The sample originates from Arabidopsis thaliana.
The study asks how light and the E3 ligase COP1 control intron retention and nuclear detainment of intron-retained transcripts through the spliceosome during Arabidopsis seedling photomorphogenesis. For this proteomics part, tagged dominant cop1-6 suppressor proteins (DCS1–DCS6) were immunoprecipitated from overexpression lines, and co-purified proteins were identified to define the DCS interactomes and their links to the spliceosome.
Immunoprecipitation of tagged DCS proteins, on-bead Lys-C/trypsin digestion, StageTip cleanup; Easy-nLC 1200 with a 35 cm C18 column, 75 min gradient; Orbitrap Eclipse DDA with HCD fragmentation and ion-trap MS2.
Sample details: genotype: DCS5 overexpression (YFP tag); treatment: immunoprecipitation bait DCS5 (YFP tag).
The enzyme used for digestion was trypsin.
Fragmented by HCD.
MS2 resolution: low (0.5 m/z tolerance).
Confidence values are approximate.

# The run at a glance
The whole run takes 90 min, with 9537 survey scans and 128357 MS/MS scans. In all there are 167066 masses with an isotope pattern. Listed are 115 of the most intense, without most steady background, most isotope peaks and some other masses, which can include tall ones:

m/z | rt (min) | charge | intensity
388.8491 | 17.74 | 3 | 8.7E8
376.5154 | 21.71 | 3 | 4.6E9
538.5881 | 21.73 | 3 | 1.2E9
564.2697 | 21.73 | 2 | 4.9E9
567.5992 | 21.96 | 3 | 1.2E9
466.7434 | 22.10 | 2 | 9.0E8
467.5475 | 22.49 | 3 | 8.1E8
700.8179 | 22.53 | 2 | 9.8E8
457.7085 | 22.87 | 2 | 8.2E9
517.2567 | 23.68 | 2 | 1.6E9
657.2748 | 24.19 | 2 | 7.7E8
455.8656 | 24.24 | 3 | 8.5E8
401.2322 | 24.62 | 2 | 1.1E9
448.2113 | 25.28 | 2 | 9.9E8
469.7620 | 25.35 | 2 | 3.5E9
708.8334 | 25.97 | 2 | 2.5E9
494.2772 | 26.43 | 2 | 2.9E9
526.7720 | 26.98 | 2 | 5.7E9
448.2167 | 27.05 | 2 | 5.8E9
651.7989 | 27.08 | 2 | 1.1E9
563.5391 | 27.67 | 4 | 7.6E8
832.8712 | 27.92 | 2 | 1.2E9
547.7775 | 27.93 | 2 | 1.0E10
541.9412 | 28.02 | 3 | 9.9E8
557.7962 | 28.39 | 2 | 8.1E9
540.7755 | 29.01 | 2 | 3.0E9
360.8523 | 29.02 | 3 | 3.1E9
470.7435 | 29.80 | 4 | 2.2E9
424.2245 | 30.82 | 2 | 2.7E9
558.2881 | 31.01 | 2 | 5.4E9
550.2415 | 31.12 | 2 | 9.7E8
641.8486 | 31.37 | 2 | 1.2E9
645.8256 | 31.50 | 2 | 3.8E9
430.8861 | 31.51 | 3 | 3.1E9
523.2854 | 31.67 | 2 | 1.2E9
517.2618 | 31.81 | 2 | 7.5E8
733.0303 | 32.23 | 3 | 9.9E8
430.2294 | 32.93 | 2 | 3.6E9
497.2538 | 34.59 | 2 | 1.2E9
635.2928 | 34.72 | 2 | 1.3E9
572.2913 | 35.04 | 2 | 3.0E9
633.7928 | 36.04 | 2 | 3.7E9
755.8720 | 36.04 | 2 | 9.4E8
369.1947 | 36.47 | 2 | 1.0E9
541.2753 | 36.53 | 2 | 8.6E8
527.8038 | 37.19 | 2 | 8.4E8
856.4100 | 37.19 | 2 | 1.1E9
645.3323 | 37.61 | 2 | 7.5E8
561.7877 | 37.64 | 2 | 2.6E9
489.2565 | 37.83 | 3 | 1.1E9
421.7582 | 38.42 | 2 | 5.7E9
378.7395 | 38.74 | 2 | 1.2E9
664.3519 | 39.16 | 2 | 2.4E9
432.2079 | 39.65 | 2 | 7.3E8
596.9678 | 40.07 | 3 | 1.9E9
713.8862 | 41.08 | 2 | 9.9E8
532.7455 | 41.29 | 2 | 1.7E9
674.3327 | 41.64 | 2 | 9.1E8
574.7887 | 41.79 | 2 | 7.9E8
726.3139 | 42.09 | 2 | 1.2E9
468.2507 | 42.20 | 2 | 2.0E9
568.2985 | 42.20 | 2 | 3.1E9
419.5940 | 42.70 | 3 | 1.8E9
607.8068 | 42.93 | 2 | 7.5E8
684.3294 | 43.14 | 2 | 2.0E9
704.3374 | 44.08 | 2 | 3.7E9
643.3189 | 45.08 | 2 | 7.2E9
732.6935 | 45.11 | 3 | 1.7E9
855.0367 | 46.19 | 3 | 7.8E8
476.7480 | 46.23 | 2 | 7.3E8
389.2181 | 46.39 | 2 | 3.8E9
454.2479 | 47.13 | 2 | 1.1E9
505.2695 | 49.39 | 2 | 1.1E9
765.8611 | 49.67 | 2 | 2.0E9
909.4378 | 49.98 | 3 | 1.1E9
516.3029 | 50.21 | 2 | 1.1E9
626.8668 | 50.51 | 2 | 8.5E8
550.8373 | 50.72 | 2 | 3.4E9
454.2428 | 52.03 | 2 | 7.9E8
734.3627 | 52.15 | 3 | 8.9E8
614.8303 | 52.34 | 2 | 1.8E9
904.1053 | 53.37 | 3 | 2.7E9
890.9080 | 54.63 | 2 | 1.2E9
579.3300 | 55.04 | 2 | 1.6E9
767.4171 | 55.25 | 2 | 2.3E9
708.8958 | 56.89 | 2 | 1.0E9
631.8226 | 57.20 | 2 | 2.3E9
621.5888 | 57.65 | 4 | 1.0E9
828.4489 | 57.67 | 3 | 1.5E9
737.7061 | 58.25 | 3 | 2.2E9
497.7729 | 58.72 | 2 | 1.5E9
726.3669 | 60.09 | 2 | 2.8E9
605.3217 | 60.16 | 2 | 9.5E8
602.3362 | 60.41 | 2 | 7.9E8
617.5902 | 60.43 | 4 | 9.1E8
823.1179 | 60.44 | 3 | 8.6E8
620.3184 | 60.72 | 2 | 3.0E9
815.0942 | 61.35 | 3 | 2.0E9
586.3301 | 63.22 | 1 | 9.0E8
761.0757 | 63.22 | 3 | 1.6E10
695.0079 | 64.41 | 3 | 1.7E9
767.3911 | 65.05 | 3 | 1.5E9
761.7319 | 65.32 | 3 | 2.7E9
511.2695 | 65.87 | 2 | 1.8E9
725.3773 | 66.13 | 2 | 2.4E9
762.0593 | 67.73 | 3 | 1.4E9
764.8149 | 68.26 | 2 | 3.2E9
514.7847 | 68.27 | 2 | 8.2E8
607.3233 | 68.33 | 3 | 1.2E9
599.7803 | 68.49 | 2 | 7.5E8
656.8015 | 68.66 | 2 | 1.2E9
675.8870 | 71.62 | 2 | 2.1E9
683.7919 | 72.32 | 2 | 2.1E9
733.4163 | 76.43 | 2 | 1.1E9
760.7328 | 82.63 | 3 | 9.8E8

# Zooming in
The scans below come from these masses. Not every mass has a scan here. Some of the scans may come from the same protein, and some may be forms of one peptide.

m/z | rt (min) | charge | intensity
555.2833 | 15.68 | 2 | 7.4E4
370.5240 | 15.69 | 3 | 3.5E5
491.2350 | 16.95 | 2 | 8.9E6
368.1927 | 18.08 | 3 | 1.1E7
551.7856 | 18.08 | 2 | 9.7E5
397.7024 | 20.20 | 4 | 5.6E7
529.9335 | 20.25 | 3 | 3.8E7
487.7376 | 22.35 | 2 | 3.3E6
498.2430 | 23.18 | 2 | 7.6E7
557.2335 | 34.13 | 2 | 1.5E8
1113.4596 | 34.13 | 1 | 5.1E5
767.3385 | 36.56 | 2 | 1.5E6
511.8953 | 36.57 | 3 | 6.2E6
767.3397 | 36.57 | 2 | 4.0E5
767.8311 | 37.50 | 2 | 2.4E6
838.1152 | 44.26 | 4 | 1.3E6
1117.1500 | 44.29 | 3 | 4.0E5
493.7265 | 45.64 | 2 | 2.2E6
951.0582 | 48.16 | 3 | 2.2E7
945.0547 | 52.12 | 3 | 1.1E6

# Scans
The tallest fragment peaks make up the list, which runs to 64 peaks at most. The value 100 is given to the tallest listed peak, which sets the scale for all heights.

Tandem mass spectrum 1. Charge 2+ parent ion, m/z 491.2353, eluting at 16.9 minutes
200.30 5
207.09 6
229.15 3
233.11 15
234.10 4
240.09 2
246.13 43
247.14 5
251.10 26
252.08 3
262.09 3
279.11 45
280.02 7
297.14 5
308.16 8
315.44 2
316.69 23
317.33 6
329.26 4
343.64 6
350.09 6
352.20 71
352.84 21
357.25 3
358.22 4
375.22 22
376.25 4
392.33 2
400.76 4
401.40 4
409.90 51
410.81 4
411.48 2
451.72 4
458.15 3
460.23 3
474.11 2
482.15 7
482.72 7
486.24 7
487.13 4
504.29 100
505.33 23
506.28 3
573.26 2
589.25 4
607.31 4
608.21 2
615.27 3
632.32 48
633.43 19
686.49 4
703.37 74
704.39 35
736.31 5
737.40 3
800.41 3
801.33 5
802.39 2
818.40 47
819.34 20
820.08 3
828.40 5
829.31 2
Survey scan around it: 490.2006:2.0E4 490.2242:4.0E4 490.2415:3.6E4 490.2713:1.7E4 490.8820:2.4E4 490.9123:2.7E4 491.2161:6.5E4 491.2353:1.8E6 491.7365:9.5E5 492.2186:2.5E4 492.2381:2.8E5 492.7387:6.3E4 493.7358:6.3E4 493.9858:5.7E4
Interpretation: YDAKEEAR, probability 0.99
Protein: Pre-mRNA-splicing factor SLU7-B (SMP2, O23174)
Assignments: [(229.15, "y2-NH3"), (246.13, "y2"), (251.10, "a2"), (279.11, "b2"), (316.69, "y5 2+"), (350.09, "b3"), (352.20, "y6 2+"), (357.25, "y3-H2O"), (375.22, "y3"), (376.25, "y3 13C"), (409.90, "y7 2+"), (460.23, "b4-H2O"), (486.24, "y4-H2O"), (504.29, "y4"), (505.33, "y4 13C"), (589.25, "b5-H2O"), (607.31, "b5"), (615.27, "y5-NH3"), (632.32, "y5"), (633.43, "y5 13C"), (703.37, "y6"), (704.39, "y6 13C"), (736.31, "b6"), (737.40, "b6 13C"), (800.41, "y7-H2O"), (801.33, "y7-NH3"), (802.39, "y7-NH3 13C"), (818.40, "y7"), (819.34, "y7 13C")]

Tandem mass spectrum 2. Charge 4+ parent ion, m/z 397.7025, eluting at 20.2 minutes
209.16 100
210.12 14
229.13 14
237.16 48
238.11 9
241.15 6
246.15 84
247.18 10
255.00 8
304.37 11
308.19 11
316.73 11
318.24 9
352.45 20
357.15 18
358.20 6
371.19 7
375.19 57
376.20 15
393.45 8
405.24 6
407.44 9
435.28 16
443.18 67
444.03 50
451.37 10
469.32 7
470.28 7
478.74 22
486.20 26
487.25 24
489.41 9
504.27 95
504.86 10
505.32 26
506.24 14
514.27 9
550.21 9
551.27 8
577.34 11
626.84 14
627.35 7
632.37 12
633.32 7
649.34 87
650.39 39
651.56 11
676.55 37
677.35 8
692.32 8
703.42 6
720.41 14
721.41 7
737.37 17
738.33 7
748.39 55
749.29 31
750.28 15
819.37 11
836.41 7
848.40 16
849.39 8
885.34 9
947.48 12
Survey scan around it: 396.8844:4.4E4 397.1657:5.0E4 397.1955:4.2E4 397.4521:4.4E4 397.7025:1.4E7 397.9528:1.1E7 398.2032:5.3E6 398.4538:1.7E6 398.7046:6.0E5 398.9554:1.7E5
Against scan 1, this peptide measures about 606.32 Da heavier. The peaks in common include that scan's y2, y3, y4, y5, y5 2+, y6 and y6 2+. Moved by the same mass: that scan's b2 to 885.34 (b7 here).
Interpretation: HVVDRYDAKEEAR, probability 0.99
Protein: Pre-mRNA-splicing factor SLU7-B (SMP2, O23174)
Assignments: [(209.16, "a2"), (237.16, "b2"), (246.15, "y2"), (304.37, "b5 2+"), (308.19, "a3"), (316.73, "y5 2+"), (318.24, "b3-H2O"), (352.45, "y6 2+"), (357.15, "y3-H2O"), (375.19, "y3"), (376.20, "y3 13C"), (393.45, "precursor-H2O 4+"), (443.18, "b7 2+"), (451.37, "b4 or y11 3+"), (478.74, "b8 2+"), (486.20, "y4-H2O"), (504.27, "y4"), (626.84, "y10 2+"), (632.37, "y5"), (676.55, "y11 2+"), (703.42, "y6"), (885.34, "b7")]

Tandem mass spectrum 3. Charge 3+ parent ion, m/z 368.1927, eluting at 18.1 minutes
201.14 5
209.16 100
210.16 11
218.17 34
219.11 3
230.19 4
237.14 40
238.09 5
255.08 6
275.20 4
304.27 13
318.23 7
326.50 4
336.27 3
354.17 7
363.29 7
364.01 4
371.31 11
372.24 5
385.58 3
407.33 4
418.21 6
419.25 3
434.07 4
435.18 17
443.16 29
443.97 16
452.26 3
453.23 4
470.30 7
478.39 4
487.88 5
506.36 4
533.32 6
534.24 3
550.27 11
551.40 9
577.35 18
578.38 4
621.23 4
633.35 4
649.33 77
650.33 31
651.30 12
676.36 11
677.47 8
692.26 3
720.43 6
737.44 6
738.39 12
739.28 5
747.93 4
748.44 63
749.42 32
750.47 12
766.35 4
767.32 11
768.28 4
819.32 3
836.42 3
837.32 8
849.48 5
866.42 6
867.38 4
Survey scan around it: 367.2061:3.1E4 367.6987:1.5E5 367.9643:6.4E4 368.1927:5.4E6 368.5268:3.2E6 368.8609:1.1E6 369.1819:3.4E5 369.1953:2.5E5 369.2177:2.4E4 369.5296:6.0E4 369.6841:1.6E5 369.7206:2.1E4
Against scan 2, this peptide measures about 485.22 Da lighter. Shared peaks include scan 2's b2, b5 2+ and b7 2+. Moved by the same mass: that scan's y6 to 218.17 (y2 here).
Interpretation: HVVDRYDAK, probability 0.99
Protein: Pre-mRNA-splicing factor SLU7-B (SMP2, O23174)
Assignments: [(209.16, "a2"), (218.17, "y2"), (237.14, "b2"), (304.27, "b5 2+"), (336.27, "b3"), (443.16, "b7 2+"), (767.32, "y6"), (768.28, "y6 13C"), (866.42, "y7")]

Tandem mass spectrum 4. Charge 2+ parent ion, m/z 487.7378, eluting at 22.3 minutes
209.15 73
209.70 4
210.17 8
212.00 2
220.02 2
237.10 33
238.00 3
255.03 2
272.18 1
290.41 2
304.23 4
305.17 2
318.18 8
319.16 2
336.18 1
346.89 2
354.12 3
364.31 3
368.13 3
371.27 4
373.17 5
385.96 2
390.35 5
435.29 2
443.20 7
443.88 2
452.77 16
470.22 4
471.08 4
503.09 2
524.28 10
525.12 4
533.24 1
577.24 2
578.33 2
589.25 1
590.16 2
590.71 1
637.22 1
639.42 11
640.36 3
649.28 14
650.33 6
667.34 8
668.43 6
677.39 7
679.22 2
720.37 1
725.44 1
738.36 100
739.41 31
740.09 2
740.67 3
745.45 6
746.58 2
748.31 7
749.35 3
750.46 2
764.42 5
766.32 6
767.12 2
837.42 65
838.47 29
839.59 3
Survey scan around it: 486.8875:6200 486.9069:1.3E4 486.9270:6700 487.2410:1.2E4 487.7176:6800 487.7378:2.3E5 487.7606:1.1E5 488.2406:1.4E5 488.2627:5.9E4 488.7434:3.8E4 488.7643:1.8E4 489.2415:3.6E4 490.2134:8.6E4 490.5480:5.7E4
Relative to scan 3, this peptide measures about 128.10 Da lighter. Recurring here: that scan's b2. Moved by the same mass: scan 3's y6 to 639.42 (y5 here), y7 to 738.36 (y6 here).
Interpretation: HVVDRYDA, probability 0.99
Protein: Pre-mRNA-splicing factor SLU7-B (SMP2, O23174)
Assignments: [(209.15, "a2"), (237.10, "b2"), (318.18, "b3-H2O"), (368.13, "y3"), (524.28, "y4"), (525.12, "y4 13C"), (639.42, "y5"), (640.36, "y5 13C"), (738.36, "y6"), (739.41, "y6 13C"), (837.42, "y7"), (838.47, "y7 13C")]

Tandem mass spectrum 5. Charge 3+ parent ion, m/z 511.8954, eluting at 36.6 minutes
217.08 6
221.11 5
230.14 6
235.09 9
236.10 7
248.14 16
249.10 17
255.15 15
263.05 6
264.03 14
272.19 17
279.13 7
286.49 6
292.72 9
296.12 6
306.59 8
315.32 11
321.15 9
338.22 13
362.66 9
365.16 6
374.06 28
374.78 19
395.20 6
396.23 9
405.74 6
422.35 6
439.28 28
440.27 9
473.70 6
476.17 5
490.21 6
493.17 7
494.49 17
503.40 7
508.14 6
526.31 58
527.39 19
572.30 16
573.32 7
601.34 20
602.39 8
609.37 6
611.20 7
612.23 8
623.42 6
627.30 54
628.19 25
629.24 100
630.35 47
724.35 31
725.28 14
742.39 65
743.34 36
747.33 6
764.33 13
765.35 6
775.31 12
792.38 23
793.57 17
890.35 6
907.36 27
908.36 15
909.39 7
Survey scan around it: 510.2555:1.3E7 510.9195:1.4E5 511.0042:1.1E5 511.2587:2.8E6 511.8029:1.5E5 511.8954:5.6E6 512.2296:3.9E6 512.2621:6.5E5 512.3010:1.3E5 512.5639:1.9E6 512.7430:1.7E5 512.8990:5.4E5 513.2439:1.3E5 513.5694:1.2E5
Interpretation: DRWNGYDTSTYR, probability 0.99
Protein: Pre-mRNA-splicing factor SLU7-B (SMP2, O23174)
Assignments: [(255.15, "b2-NH3"), (272.19, "b2"), (315.32, "b5 2+"), (321.15, "y2-NH3"), (338.22, "y2"), (439.28, "y3"), (526.31, "y4"), (527.39, "y4 13C"), (572.30, "b4"), (573.32, "b4 13C"), (601.34, "a5"), (609.37, "y5-H2O"), (627.30, "y5"), (628.19, "y5 13C"), (629.24, "b5"), (630.35, "b5 13C"), (742.39, "y6"), (743.34, "y6 13C"), (792.38, "b6"), (890.35, "b7-NH3"), (907.36, "b7"), (908.36, "b7 13C")]

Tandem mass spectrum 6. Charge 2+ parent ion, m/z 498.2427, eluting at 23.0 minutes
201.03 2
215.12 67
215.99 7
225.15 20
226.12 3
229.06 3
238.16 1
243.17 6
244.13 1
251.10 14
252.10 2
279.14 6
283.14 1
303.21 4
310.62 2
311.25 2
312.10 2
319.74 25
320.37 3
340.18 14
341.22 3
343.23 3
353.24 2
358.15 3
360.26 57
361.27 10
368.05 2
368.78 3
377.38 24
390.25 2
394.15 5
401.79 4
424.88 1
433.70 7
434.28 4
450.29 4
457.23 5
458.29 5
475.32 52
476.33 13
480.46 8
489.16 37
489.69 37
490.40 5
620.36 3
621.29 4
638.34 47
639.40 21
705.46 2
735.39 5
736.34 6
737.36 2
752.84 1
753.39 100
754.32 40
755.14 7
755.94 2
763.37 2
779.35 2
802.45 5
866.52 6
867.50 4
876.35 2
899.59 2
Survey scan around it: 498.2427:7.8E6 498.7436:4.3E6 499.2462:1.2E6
Interpretation: ELDYDGKR, probability 0.99
Protein: Pre-mRNA-splicing factor SLU7-B (SMP2, O23174) (or a close relative)
Assignments: [(215.12, "a2"), (225.15, "b2-H2O"), (243.17, "b2"), (303.21, "y2"), (319.74, "y5 2+"), (340.18, "b3-H2O"), (343.23, "y3-NH3"), (358.15, "b3"), (360.26, "y3"), (361.27, "y3 13C"), (377.38, "y6 2+"), (433.70, "y7 2+"), (457.23, "y4-H2O"), (458.29, "y4-NH3"), (475.32, "y4"), (476.33, "y4 13C"), (489.16, "precursor-H2O 2+"), (620.36, "y5-H2O"), (621.29, "y5-NH3"), (638.34, "y5"), (639.40, "y5 13C"), (735.39, "y6-H2O"), (736.34, "y6-NH3"), (737.36, "y6-NH3 13C"), (753.39, "y6"), (754.32, "y6 13C"), (866.52, "y7"), (867.50, "y7 13C")]

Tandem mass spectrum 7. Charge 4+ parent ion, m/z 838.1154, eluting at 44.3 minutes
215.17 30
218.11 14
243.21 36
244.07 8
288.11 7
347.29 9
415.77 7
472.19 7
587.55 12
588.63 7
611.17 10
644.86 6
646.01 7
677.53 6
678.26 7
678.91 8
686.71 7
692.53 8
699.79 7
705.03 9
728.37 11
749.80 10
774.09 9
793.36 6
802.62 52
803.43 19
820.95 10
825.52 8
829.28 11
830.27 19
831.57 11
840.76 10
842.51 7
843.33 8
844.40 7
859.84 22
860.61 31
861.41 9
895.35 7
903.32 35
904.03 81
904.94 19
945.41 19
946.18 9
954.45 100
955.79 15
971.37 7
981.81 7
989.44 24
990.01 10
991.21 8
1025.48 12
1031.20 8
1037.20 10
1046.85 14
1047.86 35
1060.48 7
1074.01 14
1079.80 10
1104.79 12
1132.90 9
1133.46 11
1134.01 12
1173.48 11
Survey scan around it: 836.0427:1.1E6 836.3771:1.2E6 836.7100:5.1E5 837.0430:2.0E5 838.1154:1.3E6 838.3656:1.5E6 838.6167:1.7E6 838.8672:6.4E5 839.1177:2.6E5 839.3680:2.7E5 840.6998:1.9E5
Interpretation: LEEKNNNENGDDATSDGEEDLDDLRVDEAK, probability 0.99
Protein: Pre-mRNA-splicing factor SLU7-B (SMP2, O23174)
Assignments: [(215.17, "a2"), (218.11, "y2"), (243.21, "b2"), (347.29, "y3"), (415.77, "y7 2+"), (472.19, "a4"), (587.55, "y10 2+"), (644.86, "y11 2+"), (686.71, "b12 2+"), (728.37, "b6"), (774.09, "y13 2+"), (802.62, "y14 2+"), (830.27, "y7"), (842.51, "b7"), (859.84, "y15 2+"), (903.32, "y16 2+"), (945.41, "y8"), (971.37, "b8"), (989.44, "y18 2+"), (1046.85, "y19 2+"), (1060.48, "y9"), (1079.80, "y29 3+ or b20-H2O 2+"), (1104.79, "y20 2+"), (1133.46, "y21 2+"), (1173.48, "y10")]

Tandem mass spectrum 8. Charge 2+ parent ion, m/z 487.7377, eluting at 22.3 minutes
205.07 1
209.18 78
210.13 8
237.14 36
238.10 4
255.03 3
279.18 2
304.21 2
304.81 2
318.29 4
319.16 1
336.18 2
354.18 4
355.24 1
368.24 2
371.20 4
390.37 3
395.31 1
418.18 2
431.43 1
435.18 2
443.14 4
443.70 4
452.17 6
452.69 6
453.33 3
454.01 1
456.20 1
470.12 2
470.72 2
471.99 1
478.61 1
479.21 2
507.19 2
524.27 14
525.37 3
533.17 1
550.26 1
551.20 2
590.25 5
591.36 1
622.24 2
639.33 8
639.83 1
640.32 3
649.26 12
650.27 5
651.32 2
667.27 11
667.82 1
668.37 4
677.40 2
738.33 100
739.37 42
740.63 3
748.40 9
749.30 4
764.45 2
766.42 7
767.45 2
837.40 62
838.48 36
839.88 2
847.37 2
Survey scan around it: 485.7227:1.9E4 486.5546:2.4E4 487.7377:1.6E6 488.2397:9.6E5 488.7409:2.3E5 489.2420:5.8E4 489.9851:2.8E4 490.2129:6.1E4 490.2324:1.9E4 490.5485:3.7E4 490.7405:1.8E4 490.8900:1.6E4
The same precursor as scan 4 and at about the same time. Recurring here: scan 4's b2, y4, y5, y6 and y7.
Interpretation: HVVDRYDA, probability 0.99
Protein: Pre-mRNA-splicing factor SLU7-B (SMP2, O23174)
Assignments: [(209.18, "a2"), (237.14, "b2"), (318.29, "b3-H2O"), (336.18, "b3"), (524.27, "y4"), (525.37, "y4 13C"), (590.25, "b5-NH3"), (591.36, "b5-NH3 13C"), (622.24, "y5-NH3"), (639.33, "y5"), (738.33, "y6"), (739.37, "y6 13C"), (837.40, "y7"), (838.48, "y7 13C")]

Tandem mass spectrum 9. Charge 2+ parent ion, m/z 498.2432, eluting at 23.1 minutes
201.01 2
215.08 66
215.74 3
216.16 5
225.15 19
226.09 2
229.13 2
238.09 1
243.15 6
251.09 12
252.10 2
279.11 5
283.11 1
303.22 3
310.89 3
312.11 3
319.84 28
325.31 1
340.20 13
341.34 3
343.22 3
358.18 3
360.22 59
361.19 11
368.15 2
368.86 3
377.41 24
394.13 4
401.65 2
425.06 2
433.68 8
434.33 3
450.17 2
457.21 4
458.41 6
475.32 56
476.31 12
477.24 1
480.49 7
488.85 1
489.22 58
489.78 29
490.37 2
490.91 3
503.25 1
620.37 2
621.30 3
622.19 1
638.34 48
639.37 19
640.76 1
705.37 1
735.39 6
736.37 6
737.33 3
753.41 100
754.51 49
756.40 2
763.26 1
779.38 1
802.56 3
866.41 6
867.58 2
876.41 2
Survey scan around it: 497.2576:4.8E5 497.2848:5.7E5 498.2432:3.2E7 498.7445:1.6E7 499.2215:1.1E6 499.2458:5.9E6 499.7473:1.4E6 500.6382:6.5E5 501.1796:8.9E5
The same precursor as scan 6 and at about the same time. Shared peaks include scan 6's y3, y4, y5, y5 2+, y6, y6 2+, y7 and y7 2+.
Interpretation: ELDYDGKR, probability 0.99
Protein: Pre-mRNA-splicing factor SLU7-B (SMP2, O23174) (or a close relative)
Assignments: [(215.08, "a2"), (225.15, "b2-H2O"), (243.15, "b2"), (303.22, "y2"), (319.84, "y5 2+"), (340.20, "b3-H2O"), (343.22, "y3-NH3"), (358.18, "b3"), (360.22, "y3"), (361.19, "y3 13C"), (377.41, "y6 2+"), (433.68, "y7 2+"), (457.21, "y4-H2O"), (475.32, "y4"), (476.31, "y4 13C"), (489.22, "precursor-H2O 2+"), (620.37, "y5-H2O"), (621.30, "y5-NH3"), (622.19, "y5-NH3 13C"), (638.34, "y5"), (639.37, "y5 13C"), (735.39, "y6-H2O"), (736.37, "y6-NH3"), (737.33, "y6-NH3 13C"), (753.41, "y6"), (754.51, "y6 13C"), (866.41, "y7"), (867.58, "y7 13C")]

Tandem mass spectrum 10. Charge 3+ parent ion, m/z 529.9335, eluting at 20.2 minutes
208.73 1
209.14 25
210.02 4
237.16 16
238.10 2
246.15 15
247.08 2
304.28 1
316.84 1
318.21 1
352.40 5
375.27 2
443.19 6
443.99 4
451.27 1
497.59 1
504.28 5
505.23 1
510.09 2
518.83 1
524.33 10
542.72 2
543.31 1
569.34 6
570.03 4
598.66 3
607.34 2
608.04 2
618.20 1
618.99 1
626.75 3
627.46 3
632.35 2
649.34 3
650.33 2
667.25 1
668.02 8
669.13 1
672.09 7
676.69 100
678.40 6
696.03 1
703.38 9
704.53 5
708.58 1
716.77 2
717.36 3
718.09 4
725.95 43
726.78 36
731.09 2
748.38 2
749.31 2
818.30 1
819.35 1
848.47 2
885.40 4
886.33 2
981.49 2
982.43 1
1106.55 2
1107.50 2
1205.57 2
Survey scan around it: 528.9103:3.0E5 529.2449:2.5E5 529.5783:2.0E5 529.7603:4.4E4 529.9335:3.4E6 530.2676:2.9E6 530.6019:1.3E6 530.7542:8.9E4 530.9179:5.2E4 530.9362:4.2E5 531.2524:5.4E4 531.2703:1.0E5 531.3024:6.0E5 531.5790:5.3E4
The same neutral mass as scan 2, at another charge and at about the same time. Shared peaks include that scan's b7 2+, y2, y3, y4, y6, y6 2+, y10 2+ and y11 2+.
Interpretation: HVVDRYDAKEEAR, probability 0.99
Protein: Pre-mRNA-splicing factor SLU7-B (SMP2, O23174)
Assignments: [(209.14, "a2"), (237.16, "b2"), (246.15, "y2"), (352.40, "y6 2+"), (375.27, "y3"), (443.19, "b7 2+"), (504.28, "y4"), (505.23, "y4 13C"), (524.33, "precursor-H2O 3+"), (569.34, "y9 2+"), (626.75, "y10 2+"), (668.02, "y11-NH3 2+"), (672.09, "b11 2+"), (676.69, "y11 2+"), (703.38, "y6"), (704.53, "y6 13C"), (725.95, "y12 2+"), (885.40, "b7"), (886.33, "b7 13C"), (981.49, "y8"), (982.43, "y8 13C")]

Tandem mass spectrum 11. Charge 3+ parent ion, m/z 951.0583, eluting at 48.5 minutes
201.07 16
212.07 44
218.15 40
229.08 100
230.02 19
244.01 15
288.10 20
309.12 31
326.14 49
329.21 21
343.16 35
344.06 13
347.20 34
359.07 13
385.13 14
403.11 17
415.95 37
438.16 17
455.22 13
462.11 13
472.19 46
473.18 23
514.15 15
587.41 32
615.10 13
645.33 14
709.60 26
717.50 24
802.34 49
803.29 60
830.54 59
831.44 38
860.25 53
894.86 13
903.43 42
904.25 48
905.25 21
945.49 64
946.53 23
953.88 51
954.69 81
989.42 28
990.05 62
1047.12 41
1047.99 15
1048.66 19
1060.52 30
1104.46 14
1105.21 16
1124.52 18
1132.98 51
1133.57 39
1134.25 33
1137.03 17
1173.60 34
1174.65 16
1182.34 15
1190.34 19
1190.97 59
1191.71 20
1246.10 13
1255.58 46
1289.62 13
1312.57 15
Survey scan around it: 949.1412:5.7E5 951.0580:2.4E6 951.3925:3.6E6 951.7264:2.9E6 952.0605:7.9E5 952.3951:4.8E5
Relative to scan 7, this peptide measures about 498.28 Da lighter. Recurring here: that scan's y10 2+, y14 2+, y15 2+, y16 2+, y18 2+, y19 2+, y20 2+ and y21 2+.
Interpretation: NNNEN[Deamidated]GDDATSDGEEDLDDLRVDEAK, probability 0.90
Protein: Pre-mRNA-splicing factor SLU7-B (SMP2, O23174)
Assignments: [(201.07, "a2"), (212.07, "b2-NH3"), (218.15, "y2"), (229.08, "b2"), (326.14, "b3-NH3"), (329.21, "y3-H2O"), (343.16, "b3"), (347.20, "y3"), (415.95, "y7 2+"), (455.22, "b4-NH3"), (462.11, "y4"), (472.19, "b4"), (587.41, "y10 2+"), (709.60, "y12 2+"), (717.50, "y6"), (802.34, "y14 2+"), (830.54, "y7"), (831.44, "y7 13C"), (860.25, "y15 2+"), (894.86, "y16-NH3 2+ or y16-H2O 2+"), (903.43, "y16 2+"), (945.49, "y8"), (946.53, "y8 13C"), (953.88, "b18 2+ or y17 2+"), (989.42, "y18 2+"), (1047.12, "y19 2+"), (1060.52, "y9"), (1104.46, "y20 2+"), (1132.98, "y21 2+"), (1137.03, "b21-H2O 2+"), (1173.60, "y10"), (1174.65, "y10 13C"), (1190.97, "y22 2+"), (1246.10, "y23-H2O 2+")]

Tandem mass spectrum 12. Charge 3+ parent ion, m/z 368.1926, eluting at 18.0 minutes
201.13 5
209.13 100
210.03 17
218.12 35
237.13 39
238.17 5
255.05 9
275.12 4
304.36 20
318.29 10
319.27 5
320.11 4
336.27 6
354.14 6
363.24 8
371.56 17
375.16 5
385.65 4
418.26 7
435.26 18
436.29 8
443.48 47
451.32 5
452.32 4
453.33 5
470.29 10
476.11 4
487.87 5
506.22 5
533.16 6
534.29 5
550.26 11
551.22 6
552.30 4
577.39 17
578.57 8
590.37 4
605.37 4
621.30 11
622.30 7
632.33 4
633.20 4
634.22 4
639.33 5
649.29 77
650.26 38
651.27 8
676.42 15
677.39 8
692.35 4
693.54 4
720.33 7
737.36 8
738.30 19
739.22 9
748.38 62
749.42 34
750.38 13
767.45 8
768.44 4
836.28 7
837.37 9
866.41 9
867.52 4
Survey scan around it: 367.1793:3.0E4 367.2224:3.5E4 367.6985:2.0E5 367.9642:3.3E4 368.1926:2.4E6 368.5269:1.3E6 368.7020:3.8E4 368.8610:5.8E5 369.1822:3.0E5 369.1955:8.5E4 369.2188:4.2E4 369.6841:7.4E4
Same precursor as scan 3 and at about the same time. The peaks in common include scan 3's b2, b3, b5 2+, b7 2+, y2, y6 and y7.
Interpretation: HVVDRYDAK, probability 0.98
Protein: Pre-mRNA-splicing factor SLU7-B (SMP2, O23174)
Assignments: [(201.13, "y2-NH3"), (209.13, "a2"), (218.12, "y2"), (237.13, "b2"), (304.36, "b5 2+"), (336.27, "b3"), (385.65, "b6 2+"), (443.48, "b7 2+"), (451.32, "b4"), (767.45, "y6"), (768.44, "y6 13C"), (866.41, "y7"), (867.52, "y7 13C")]

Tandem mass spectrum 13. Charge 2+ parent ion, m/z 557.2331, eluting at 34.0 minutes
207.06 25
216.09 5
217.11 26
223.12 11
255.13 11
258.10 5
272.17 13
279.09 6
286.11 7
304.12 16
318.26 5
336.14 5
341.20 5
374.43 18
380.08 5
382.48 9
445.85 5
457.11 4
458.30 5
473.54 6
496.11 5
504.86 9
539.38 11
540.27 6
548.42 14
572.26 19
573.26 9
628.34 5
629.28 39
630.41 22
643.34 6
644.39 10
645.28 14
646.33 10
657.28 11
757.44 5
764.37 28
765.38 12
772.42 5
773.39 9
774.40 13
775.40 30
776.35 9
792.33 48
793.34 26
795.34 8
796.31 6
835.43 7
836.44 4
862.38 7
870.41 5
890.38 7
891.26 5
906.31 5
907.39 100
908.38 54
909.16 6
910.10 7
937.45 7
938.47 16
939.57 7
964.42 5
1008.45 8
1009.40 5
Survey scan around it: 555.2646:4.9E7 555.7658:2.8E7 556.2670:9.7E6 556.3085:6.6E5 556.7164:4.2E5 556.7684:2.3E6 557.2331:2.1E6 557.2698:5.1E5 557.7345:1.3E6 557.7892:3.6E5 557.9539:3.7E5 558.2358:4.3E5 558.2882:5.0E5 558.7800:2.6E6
Compared with scan 5, this peptide measures about 420.21 Da lighter. Recurring here: that scan's b2, b4, b5, b6 and b7. Moved by the same mass: that scan's y5 to 207.06 (y2 here).
Interpretation: DRWNGYDTS, probability 0.99
Protein: Pre-mRNA-splicing factor SLU7-B (SMP2, O23174)
Assignments: [(207.06, "y2"), (255.13, "b2-NH3"), (272.17, "b2"), (304.12, "y3-H2O"), (458.30, "b3"), (504.86, "b8 2+"), (548.42, "precursor-H2O 2+"), (572.26, "b4"), (573.26, "b4 13C"), (629.28, "b5"), (764.37, "a6"), (774.40, "b6-H2O"), (775.40, "b6-NH3"), (776.35, "b6-NH3 13C"), (792.33, "b6"), (793.34, "b6 13C"), (890.38, "b7-NH3"), (891.26, "b7-NH3 13C"), (907.39, "b7"), (908.38, "b7 13C"), (1008.45, "b8"), (1009.40, "b8 13C")]

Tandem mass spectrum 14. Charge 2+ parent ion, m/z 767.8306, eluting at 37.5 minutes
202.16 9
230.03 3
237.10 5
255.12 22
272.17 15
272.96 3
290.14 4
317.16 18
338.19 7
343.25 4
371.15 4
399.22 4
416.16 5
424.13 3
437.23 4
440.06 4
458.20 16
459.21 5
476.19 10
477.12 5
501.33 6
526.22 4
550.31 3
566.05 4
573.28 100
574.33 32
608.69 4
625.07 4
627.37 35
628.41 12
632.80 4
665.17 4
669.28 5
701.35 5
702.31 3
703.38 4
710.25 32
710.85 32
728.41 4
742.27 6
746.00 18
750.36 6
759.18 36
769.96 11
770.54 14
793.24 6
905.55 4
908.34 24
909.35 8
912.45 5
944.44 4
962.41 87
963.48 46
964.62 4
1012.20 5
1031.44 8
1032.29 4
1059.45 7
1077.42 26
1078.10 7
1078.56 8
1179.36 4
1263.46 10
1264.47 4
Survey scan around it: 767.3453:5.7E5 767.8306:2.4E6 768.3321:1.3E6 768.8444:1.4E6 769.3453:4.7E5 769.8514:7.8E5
Relative to scan 5, this peptide measures about 0.98 Da heavier. Shared peaks include that scan's b2, y2, y4, y5 and y6.
Interpretation: DRWN[Deamidated]GYDTSTYR, probability 0.99
Protein: Pre-mRNA-splicing factor SLU7-B (SMP2, O23174)
Assignments: [(255.12, "b2-NH3"), (272.17, "b2"), (338.19, "y2"), (458.20, "b3"), (459.21, "b3 13C"), (526.22, "y4"), (573.28, "b4"), (574.33, "b4 13C"), (627.37, "y5"), (628.41, "y5 13C"), (710.25, "y11 2+"), (742.27, "y6"), (759.18, "precursor-H2O 2+"), (793.24, "b6"), (908.34, "b7"), (909.35, "b7 13C"), (944.44, "y8-H2O"), (962.41, "y8"), (963.48, "y8 13C"), (1059.45, "y9-H2O"), (1077.42, "y9"), (1263.46, "y10"), (1264.47, "y10 13C")]

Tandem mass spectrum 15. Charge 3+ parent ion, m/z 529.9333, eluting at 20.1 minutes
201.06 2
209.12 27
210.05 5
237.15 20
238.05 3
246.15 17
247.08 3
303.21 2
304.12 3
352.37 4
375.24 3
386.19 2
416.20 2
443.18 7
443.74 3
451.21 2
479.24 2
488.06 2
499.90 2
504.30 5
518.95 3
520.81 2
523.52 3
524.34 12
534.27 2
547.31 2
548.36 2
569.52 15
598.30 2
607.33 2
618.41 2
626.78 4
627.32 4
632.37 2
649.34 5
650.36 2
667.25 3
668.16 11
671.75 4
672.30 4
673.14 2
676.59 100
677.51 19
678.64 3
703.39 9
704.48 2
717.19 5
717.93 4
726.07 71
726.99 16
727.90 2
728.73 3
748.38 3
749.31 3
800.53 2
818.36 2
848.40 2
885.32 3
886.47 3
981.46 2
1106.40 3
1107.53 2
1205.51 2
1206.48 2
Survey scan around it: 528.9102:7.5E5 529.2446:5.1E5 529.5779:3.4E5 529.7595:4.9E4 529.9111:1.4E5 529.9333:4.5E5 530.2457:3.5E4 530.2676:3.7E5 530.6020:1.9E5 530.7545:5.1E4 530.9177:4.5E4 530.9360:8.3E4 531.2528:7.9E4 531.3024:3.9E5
The same precursor as scan 10 and at about the same time. Recurring here: scan 10's y4, y6, y6 2+, y8, y9 2+, y10 2+, y11 2+ and y12 2+.
Interpretation: HVVDRYDAKEEAR, probability 0.99
Protein: Pre-mRNA-splicing factor SLU7-B (SMP2, O23174)
Assignments: [(209.12, "a2"), (237.15, "b2"), (246.15, "y2"), (352.37, "y6 2+"), (375.24, "y3"), (443.18, "b7 2+"), (451.21, "b4"), (504.30, "y4"), (524.34, "precursor-H2O 3+"), (569.52, "y9 2+"), (626.78, "y10 2+"), (632.37, "y5"), (668.16, "y11-NH3 2+"), (671.75, "b11 2+"), (676.59, "y11 2+"), (703.39, "y6"), (704.48, "y6 13C"), (726.07, "y12 2+"), (818.36, "y7"), (885.32, "b7"), (981.46, "y8")]

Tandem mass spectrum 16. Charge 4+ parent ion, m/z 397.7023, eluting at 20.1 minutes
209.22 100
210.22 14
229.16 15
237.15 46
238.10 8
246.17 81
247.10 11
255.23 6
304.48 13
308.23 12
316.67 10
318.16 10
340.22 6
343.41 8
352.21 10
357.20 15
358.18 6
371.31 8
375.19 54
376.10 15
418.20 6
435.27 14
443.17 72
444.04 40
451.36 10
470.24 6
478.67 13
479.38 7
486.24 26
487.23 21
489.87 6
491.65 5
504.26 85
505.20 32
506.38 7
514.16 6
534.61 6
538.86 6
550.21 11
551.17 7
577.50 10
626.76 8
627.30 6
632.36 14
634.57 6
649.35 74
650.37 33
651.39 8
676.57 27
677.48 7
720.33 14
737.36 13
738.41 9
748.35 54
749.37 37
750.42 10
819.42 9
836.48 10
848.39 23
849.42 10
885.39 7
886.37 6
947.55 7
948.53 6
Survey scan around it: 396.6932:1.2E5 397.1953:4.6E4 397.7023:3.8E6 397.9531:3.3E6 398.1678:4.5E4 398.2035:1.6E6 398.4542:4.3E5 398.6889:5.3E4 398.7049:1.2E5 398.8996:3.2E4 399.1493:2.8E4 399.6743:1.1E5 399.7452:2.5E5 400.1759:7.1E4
The same precursor as scan 2 and at about the same time. Recurring here: scan 2's y2, y3, y4, y5, y5 2+, y6 2+, y10 2+ and y11 2+.
Interpretation: HVVDRYDAKEEAR, probability 0.99
Protein: Pre-mRNA-splicing factor SLU7-B (SMP2, O23174)
Assignments: [(209.22, "a2"), (229.16, "y2-NH3"), (237.15, "b2"), (246.17, "y2"), (304.48, "b5 2+"), (308.23, "a3"), (316.67, "y5 2+"), (318.16, "b3-H2O"), (352.21, "y6 2+"), (357.20, "y3-H2O"), (375.19, "y3"), (376.10, "y3 13C"), (443.17, "b7 2+"), (451.36, "b4 or y11 3+"), (486.24, "y4-H2O"), (504.26, "y4"), (505.20, "y4 13C"), (626.76, "y10 2+"), (632.36, "y5"), (676.57, "y11 2+"), (885.39, "b7")]

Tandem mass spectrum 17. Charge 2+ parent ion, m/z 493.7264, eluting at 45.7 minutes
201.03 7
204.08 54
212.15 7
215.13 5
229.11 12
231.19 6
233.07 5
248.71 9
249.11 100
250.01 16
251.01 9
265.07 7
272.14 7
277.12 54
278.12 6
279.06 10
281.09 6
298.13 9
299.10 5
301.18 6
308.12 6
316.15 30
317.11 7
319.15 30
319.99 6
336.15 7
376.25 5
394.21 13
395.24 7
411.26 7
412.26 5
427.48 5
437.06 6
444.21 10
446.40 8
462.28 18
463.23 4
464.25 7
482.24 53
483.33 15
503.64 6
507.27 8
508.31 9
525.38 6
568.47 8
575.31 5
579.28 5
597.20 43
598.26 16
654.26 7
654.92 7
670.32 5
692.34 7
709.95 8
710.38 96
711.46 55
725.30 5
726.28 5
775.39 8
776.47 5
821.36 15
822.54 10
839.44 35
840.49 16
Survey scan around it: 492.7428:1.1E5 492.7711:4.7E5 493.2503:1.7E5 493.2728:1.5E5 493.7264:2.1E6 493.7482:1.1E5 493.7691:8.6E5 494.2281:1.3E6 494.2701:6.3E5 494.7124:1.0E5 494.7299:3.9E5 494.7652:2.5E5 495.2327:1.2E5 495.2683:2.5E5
Interpretation: FELDYDGK, probability 0.99
Protein: Pre-mRNA-splicing factor SLU7-B (SMP2, O23174) (or a close relative)
Assignments: [(204.08, "y2"), (249.11, "a2"), (277.12, "b2"), (301.18, "y3-H2O"), (319.15, "y3"), (464.25, "y4-H2O"), (482.24, "y4"), (483.33, "y4 13C"), (579.28, "y5-H2O"), (597.20, "y5"), (598.26, "y5 13C"), (692.34, "y6-H2O"), (710.38, "y6"), (711.46, "y6 13C"), (821.36, "y7-H2O"), (822.54, "y7-H2O 13C"), (839.44, "y7"), (840.49, "y7 13C")]

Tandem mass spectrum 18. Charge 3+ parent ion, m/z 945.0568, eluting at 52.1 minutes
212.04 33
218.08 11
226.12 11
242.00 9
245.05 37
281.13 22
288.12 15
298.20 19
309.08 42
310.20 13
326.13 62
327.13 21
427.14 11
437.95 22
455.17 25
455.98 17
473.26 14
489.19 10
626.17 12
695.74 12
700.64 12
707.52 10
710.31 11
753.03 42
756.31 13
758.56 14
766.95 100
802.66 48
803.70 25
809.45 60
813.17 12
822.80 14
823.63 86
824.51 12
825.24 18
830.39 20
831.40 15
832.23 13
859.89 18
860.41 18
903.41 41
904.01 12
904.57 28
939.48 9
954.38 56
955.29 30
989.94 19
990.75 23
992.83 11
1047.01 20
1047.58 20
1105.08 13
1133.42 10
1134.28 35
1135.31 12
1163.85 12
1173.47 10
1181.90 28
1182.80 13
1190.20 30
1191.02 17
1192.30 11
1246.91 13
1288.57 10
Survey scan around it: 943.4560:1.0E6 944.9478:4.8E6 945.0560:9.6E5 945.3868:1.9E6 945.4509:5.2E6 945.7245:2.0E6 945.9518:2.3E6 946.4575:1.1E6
Interpretation: N[Ammonia-loss]NNENGDDATSDGEEDLDDLRVDEAK, probability 0.25 or NN[Ammonia-loss]NENGDDATSDGEEDLDDLRVDEAK, probability 0.25 or NNN[Ammonia-loss]ENGDDATSDGEEDLDDLRVDEAK, probability 0.25
The peaks do not settle the modification site.
Protein: Pre-mRNA-splicing factor SLU7-B (SMP2, O23174), if the peptide is right
Assignments (top candidate): [(212.04, "b2"), (218.08, "y2"), (281.13, "y5 2+"), (298.20, "a3"), (309.08, "b3-NH3"), (326.13, "b3"), (427.14, "a4"), (455.17, "b4"), (473.26, "y8 2+"), (626.17, "b6"), (802.66, "y14 2+"), (830.39, "y7"), (859.89, "y15 2+"), (903.41, "y16 2+"), (954.38, "y17 2+"), (989.94, "y18 2+"), (1047.01, "y19 2+"), (1133.42, "y21 2+"), (1173.47, "y10"), (1190.20, "y22 2+"), (1288.57, "y11")]

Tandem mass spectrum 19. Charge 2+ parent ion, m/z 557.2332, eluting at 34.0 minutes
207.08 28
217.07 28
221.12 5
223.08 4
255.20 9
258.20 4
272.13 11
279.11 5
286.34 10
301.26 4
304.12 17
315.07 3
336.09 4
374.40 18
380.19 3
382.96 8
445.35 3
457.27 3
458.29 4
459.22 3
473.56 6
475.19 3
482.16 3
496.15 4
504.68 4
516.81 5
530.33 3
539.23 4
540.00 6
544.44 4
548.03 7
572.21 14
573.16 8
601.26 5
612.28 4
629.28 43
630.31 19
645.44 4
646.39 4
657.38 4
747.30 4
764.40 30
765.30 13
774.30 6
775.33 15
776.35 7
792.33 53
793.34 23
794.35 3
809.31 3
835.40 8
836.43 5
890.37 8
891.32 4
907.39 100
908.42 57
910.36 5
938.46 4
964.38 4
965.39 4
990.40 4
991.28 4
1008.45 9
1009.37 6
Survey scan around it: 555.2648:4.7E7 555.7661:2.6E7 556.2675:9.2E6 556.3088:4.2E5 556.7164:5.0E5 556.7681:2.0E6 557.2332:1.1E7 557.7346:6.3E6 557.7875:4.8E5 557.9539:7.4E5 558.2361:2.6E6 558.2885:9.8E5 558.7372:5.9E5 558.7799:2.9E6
Same precursor as scan 13 and at about the same time. The peaks in common include scan 13's b2, b3, b4, b5, b6, b7, b8 and y2.
Interpretation: DRWNGYDTS, probability 0.99
Protein: Pre-mRNA-splicing factor SLU7-B (SMP2, O23174)
Assignments: [(207.08, "y2"), (255.20, "b2-NH3"), (272.13, "b2"), (304.12, "y3-H2O"), (458.29, "b3"), (572.21, "b4"), (601.26, "a5"), (612.28, "b5-NH3"), (629.28, "b5"), (630.31, "b5 13C"), (774.30, "b6-H2O"), (775.33, "b6-NH3"), (776.35, "b6-NH3 13C"), (792.33, "b6"), (793.34, "b6 13C"), (890.37, "b7-NH3"), (891.32, "b7-NH3 13C"), (907.39, "b7"), (908.42, "b7 13C"), (990.40, "b8-H2O"), (991.28, "b8-H2O 13C"), (1008.45, "b8"), (1009.37, "b8 13C")]

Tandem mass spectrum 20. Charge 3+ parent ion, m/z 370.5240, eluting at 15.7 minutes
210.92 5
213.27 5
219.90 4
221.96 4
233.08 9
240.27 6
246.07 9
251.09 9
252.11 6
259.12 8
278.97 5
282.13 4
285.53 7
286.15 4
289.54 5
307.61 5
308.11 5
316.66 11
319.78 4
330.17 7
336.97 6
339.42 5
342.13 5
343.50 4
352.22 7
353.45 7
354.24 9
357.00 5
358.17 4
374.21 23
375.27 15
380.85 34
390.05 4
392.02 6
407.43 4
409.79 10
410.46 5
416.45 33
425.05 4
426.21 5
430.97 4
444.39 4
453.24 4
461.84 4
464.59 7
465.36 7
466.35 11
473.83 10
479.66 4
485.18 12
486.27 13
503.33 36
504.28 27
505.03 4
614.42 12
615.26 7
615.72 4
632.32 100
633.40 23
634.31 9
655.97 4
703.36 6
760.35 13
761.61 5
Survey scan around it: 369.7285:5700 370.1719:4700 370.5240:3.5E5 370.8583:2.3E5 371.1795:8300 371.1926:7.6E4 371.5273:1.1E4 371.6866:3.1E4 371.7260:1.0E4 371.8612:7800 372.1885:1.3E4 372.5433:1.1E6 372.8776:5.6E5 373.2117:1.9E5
Relative to scan 1, this peptide measures about 128.09 Da heavier. Shared peaks include scan 1's b2. Moved by the same mass, divided by the ion's charge: scan 1's y2 to 374.21 (y3 here), y3 to 503.33 (y4 here), y4 to 632.32 (y5 here), y5 to 760.35 (y6 here), y5 2+ to 380.85 (y6 2+ here).
Interpretation: YDAKEEARK, probability 0.99
Protein: Pre-mRNA-splicing factor SLU7-B (SMP2, O23174)
Assignments: [(251.09, "a2"), (278.97, "b2"), (316.66, "y5 2+"), (374.21, "y3"), (380.85, "y6 2+"), (416.45, "y7 2+"), (486.27, "y4-NH3"), (503.33, "y4"), (632.32, "y5"), (633.40, "y5 13C"), (760.35, "y6")]

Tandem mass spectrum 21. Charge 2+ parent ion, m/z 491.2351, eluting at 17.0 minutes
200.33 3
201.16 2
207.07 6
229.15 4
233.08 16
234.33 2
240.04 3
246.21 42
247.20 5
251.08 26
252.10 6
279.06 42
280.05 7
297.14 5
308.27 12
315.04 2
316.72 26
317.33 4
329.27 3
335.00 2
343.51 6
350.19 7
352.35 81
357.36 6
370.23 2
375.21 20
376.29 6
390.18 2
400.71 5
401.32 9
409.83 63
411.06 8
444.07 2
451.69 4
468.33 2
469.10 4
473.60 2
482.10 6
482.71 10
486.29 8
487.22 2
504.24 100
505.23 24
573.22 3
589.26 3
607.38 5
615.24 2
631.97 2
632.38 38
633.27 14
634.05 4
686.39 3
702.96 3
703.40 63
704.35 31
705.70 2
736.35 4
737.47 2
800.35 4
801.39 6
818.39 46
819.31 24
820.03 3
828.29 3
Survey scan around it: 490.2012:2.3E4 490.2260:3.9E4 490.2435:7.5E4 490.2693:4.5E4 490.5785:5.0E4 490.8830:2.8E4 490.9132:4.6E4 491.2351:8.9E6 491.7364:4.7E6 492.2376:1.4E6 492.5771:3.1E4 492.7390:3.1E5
Same precursor as scan 1 and at about the same time. Recurring here: that scan's y3, y4, y5, y5 2+, y6, y6 2+, y7 and y7 2+.
Interpretation: YDAKEEAR, probability 0.99
Protein: Pre-mRNA-splicing factor SLU7-B (SMP2, O23174)
Assignments: [(229.15, "y2-NH3"), (246.21, "y2"), (251.08, "a2"), (279.06, "b2"), (316.72, "y5 2+"), (350.19, "b3"), (352.35, "y6 2+"), (375.21, "y3"), (376.29, "y3 13C"), (409.83, "y7 2+"), (486.29, "y4-H2O"), (504.24, "y4"), (505.23, "y4 13C"), (589.26, "b5-H2O"), (607.38, "b5"), (632.38, "y5"), (633.27, "y5 13C"), (686.39, "y6-NH3"), (703.40, "y6"), (704.35, "y6 13C"), (736.35, "b6"), (737.47, "b6 13C"), (800.35, "y7-H2O"), (801.39, "y7-NH3"), (818.39, "y7"), (819.31, "y7 13C")]

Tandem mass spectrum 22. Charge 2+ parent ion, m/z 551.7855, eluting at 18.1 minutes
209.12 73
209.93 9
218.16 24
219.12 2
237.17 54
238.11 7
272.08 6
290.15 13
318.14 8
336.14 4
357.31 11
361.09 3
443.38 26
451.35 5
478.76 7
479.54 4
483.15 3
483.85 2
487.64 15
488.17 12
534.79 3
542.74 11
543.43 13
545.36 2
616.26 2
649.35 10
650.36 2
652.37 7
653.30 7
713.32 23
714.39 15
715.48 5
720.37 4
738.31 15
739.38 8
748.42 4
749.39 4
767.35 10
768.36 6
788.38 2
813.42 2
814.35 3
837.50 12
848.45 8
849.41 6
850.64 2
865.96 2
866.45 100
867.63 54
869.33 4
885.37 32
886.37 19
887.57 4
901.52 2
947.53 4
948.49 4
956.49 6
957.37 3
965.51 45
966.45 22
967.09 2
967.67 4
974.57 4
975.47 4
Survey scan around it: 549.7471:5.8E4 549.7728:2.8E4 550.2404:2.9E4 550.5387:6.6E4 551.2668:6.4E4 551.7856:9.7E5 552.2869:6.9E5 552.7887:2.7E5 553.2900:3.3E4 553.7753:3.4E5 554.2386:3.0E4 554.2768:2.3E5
The same neutral mass as scan 3, at another charge and at about the same time. The peaks in common include scan 3's b2, b3, b7 2+, y2, y6 and y7.
Interpretation: HVVDRYDAK, probability 0.99
Protein: Pre-mRNA-splicing factor SLU7-B (SMP2, O23174)
Assignments: [(209.12, "a2"), (218.16, "y2"), (237.17, "b2"), (336.14, "b3"), (443.38, "b7 2+"), (451.35, "b4"), (542.74, "precursor-H2O 2+"), (652.37, "y5"), (767.35, "y6"), (768.36, "y6 13C"), (848.45, "y7-H2O"), (866.45, "y7"), (867.63, "y7 13C"), (885.37, "b7"), (886.37, "b7 13C"), (947.53, "y8-H2O"), (956.49, "b8"), (957.37, "b8 13C"), (965.51, "y8"), (966.45, "y8 13C")]

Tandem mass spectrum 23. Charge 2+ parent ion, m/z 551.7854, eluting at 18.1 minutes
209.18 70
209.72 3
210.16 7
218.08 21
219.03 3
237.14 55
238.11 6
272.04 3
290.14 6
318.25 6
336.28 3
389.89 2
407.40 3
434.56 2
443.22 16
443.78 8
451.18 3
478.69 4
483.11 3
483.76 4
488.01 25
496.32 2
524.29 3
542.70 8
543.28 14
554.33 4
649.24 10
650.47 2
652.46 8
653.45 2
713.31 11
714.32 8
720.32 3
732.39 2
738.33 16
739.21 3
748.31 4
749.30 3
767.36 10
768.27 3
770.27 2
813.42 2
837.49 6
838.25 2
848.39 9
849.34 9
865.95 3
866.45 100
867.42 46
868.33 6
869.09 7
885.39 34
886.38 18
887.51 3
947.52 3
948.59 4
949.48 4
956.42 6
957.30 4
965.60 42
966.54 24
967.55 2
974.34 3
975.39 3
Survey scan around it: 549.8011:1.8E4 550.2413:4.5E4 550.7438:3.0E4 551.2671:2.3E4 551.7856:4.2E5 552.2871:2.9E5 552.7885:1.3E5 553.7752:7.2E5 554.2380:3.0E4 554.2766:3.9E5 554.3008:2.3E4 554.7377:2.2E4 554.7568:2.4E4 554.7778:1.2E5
Same neutral mass as scan 3, in a different charge state and at about the same time. The peaks in common include that scan's b2, b3, b7 2+, y2, y6 and y7.
Interpretation: HVVDRYDAK, probability 0.99
Protein: Pre-mRNA-splicing factor SLU7-B (SMP2, O23174)
Assignments: [(209.18, "a2"), (218.08, "y2"), (237.14, "b2"), (318.25, "b3-H2O"), (336.28, "b3"), (443.22, "b7 2+"), (451.18, "b4"), (496.32, "y4"), (542.70, "precursor-H2O 2+"), (652.46, "y5"), (653.45, "y5 13C"), (767.36, "y6"), (768.27, "y6 13C"), (848.39, "y7-H2O"), (866.45, "y7"), (867.42, "y7 13C"), (885.39, "b7"), (886.38, "b7 13C"), (947.52, "y8-H2O"), (956.42, "b8"), (957.30, "b8 13C"), (965.60, "y8"), (966.54, "y8 13C")]

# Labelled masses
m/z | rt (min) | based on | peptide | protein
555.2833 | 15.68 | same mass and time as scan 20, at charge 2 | YDAKEEARK | SMP2
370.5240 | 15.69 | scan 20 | YDAKEEARK | SMP2
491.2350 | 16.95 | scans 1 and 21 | YDAKEEAR | SMP2
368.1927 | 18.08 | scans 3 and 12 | HVVDRYDAK | SMP2
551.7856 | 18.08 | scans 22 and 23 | HVVDRYDAK | SMP2
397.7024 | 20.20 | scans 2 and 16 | HVVDRYDAKEEAR | SMP2
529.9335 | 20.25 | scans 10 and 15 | HVVDRYDAKEEAR | SMP2
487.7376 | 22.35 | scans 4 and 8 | HVVDRYDA | SMP2
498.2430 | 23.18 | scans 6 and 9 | ELDYDGKR | SMP2 (or a close relative)
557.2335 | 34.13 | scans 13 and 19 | DRWNGYDTS | SMP2
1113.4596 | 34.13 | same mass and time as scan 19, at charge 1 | DRWNGYDTS | SMP2
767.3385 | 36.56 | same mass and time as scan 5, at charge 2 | DRWNGYDTSTYR | SMP2
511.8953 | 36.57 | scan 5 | DRWNGYDTSTYR | SMP2
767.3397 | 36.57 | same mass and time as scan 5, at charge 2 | DRWNGYDTSTYR | SMP2
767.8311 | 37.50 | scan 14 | DRWN[Deamidated]GYDTSTYR | SMP2
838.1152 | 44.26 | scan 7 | LEEKNNNENGDDATSDGEEDLDDLRVDEAK | SMP2
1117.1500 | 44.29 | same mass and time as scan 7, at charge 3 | LEEKNNNENGDDATSDGEEDLDDLRVDEAK | SMP2
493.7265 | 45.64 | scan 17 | FELDYDGK | SMP2 (or a close relative)
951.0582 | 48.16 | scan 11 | NNNEN[Deamidated]GDDATSDGEEDLDDLRVDEAK | SMP2
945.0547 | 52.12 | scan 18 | N[Ammonia-loss]NNENGDDATSDGEEDLDDLRVDEAK (only a guess) | SMP2, if the peptide is right

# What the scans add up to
- Scans 1, 2, 3, 4, 5, 6, 7, 8, 9, 10, 11, 12, 13, 14, 15, 16, 17, 19, 20, 21, 22 and 23: 11 peptides of Pre-mRNA-splicing factor SLU7-B (SMP2, O23174). These scans cover residues 134-168 and 179-208 of its 536 residues. 2 of the peptides could also come from a close relative. Scan 18 may belong here too.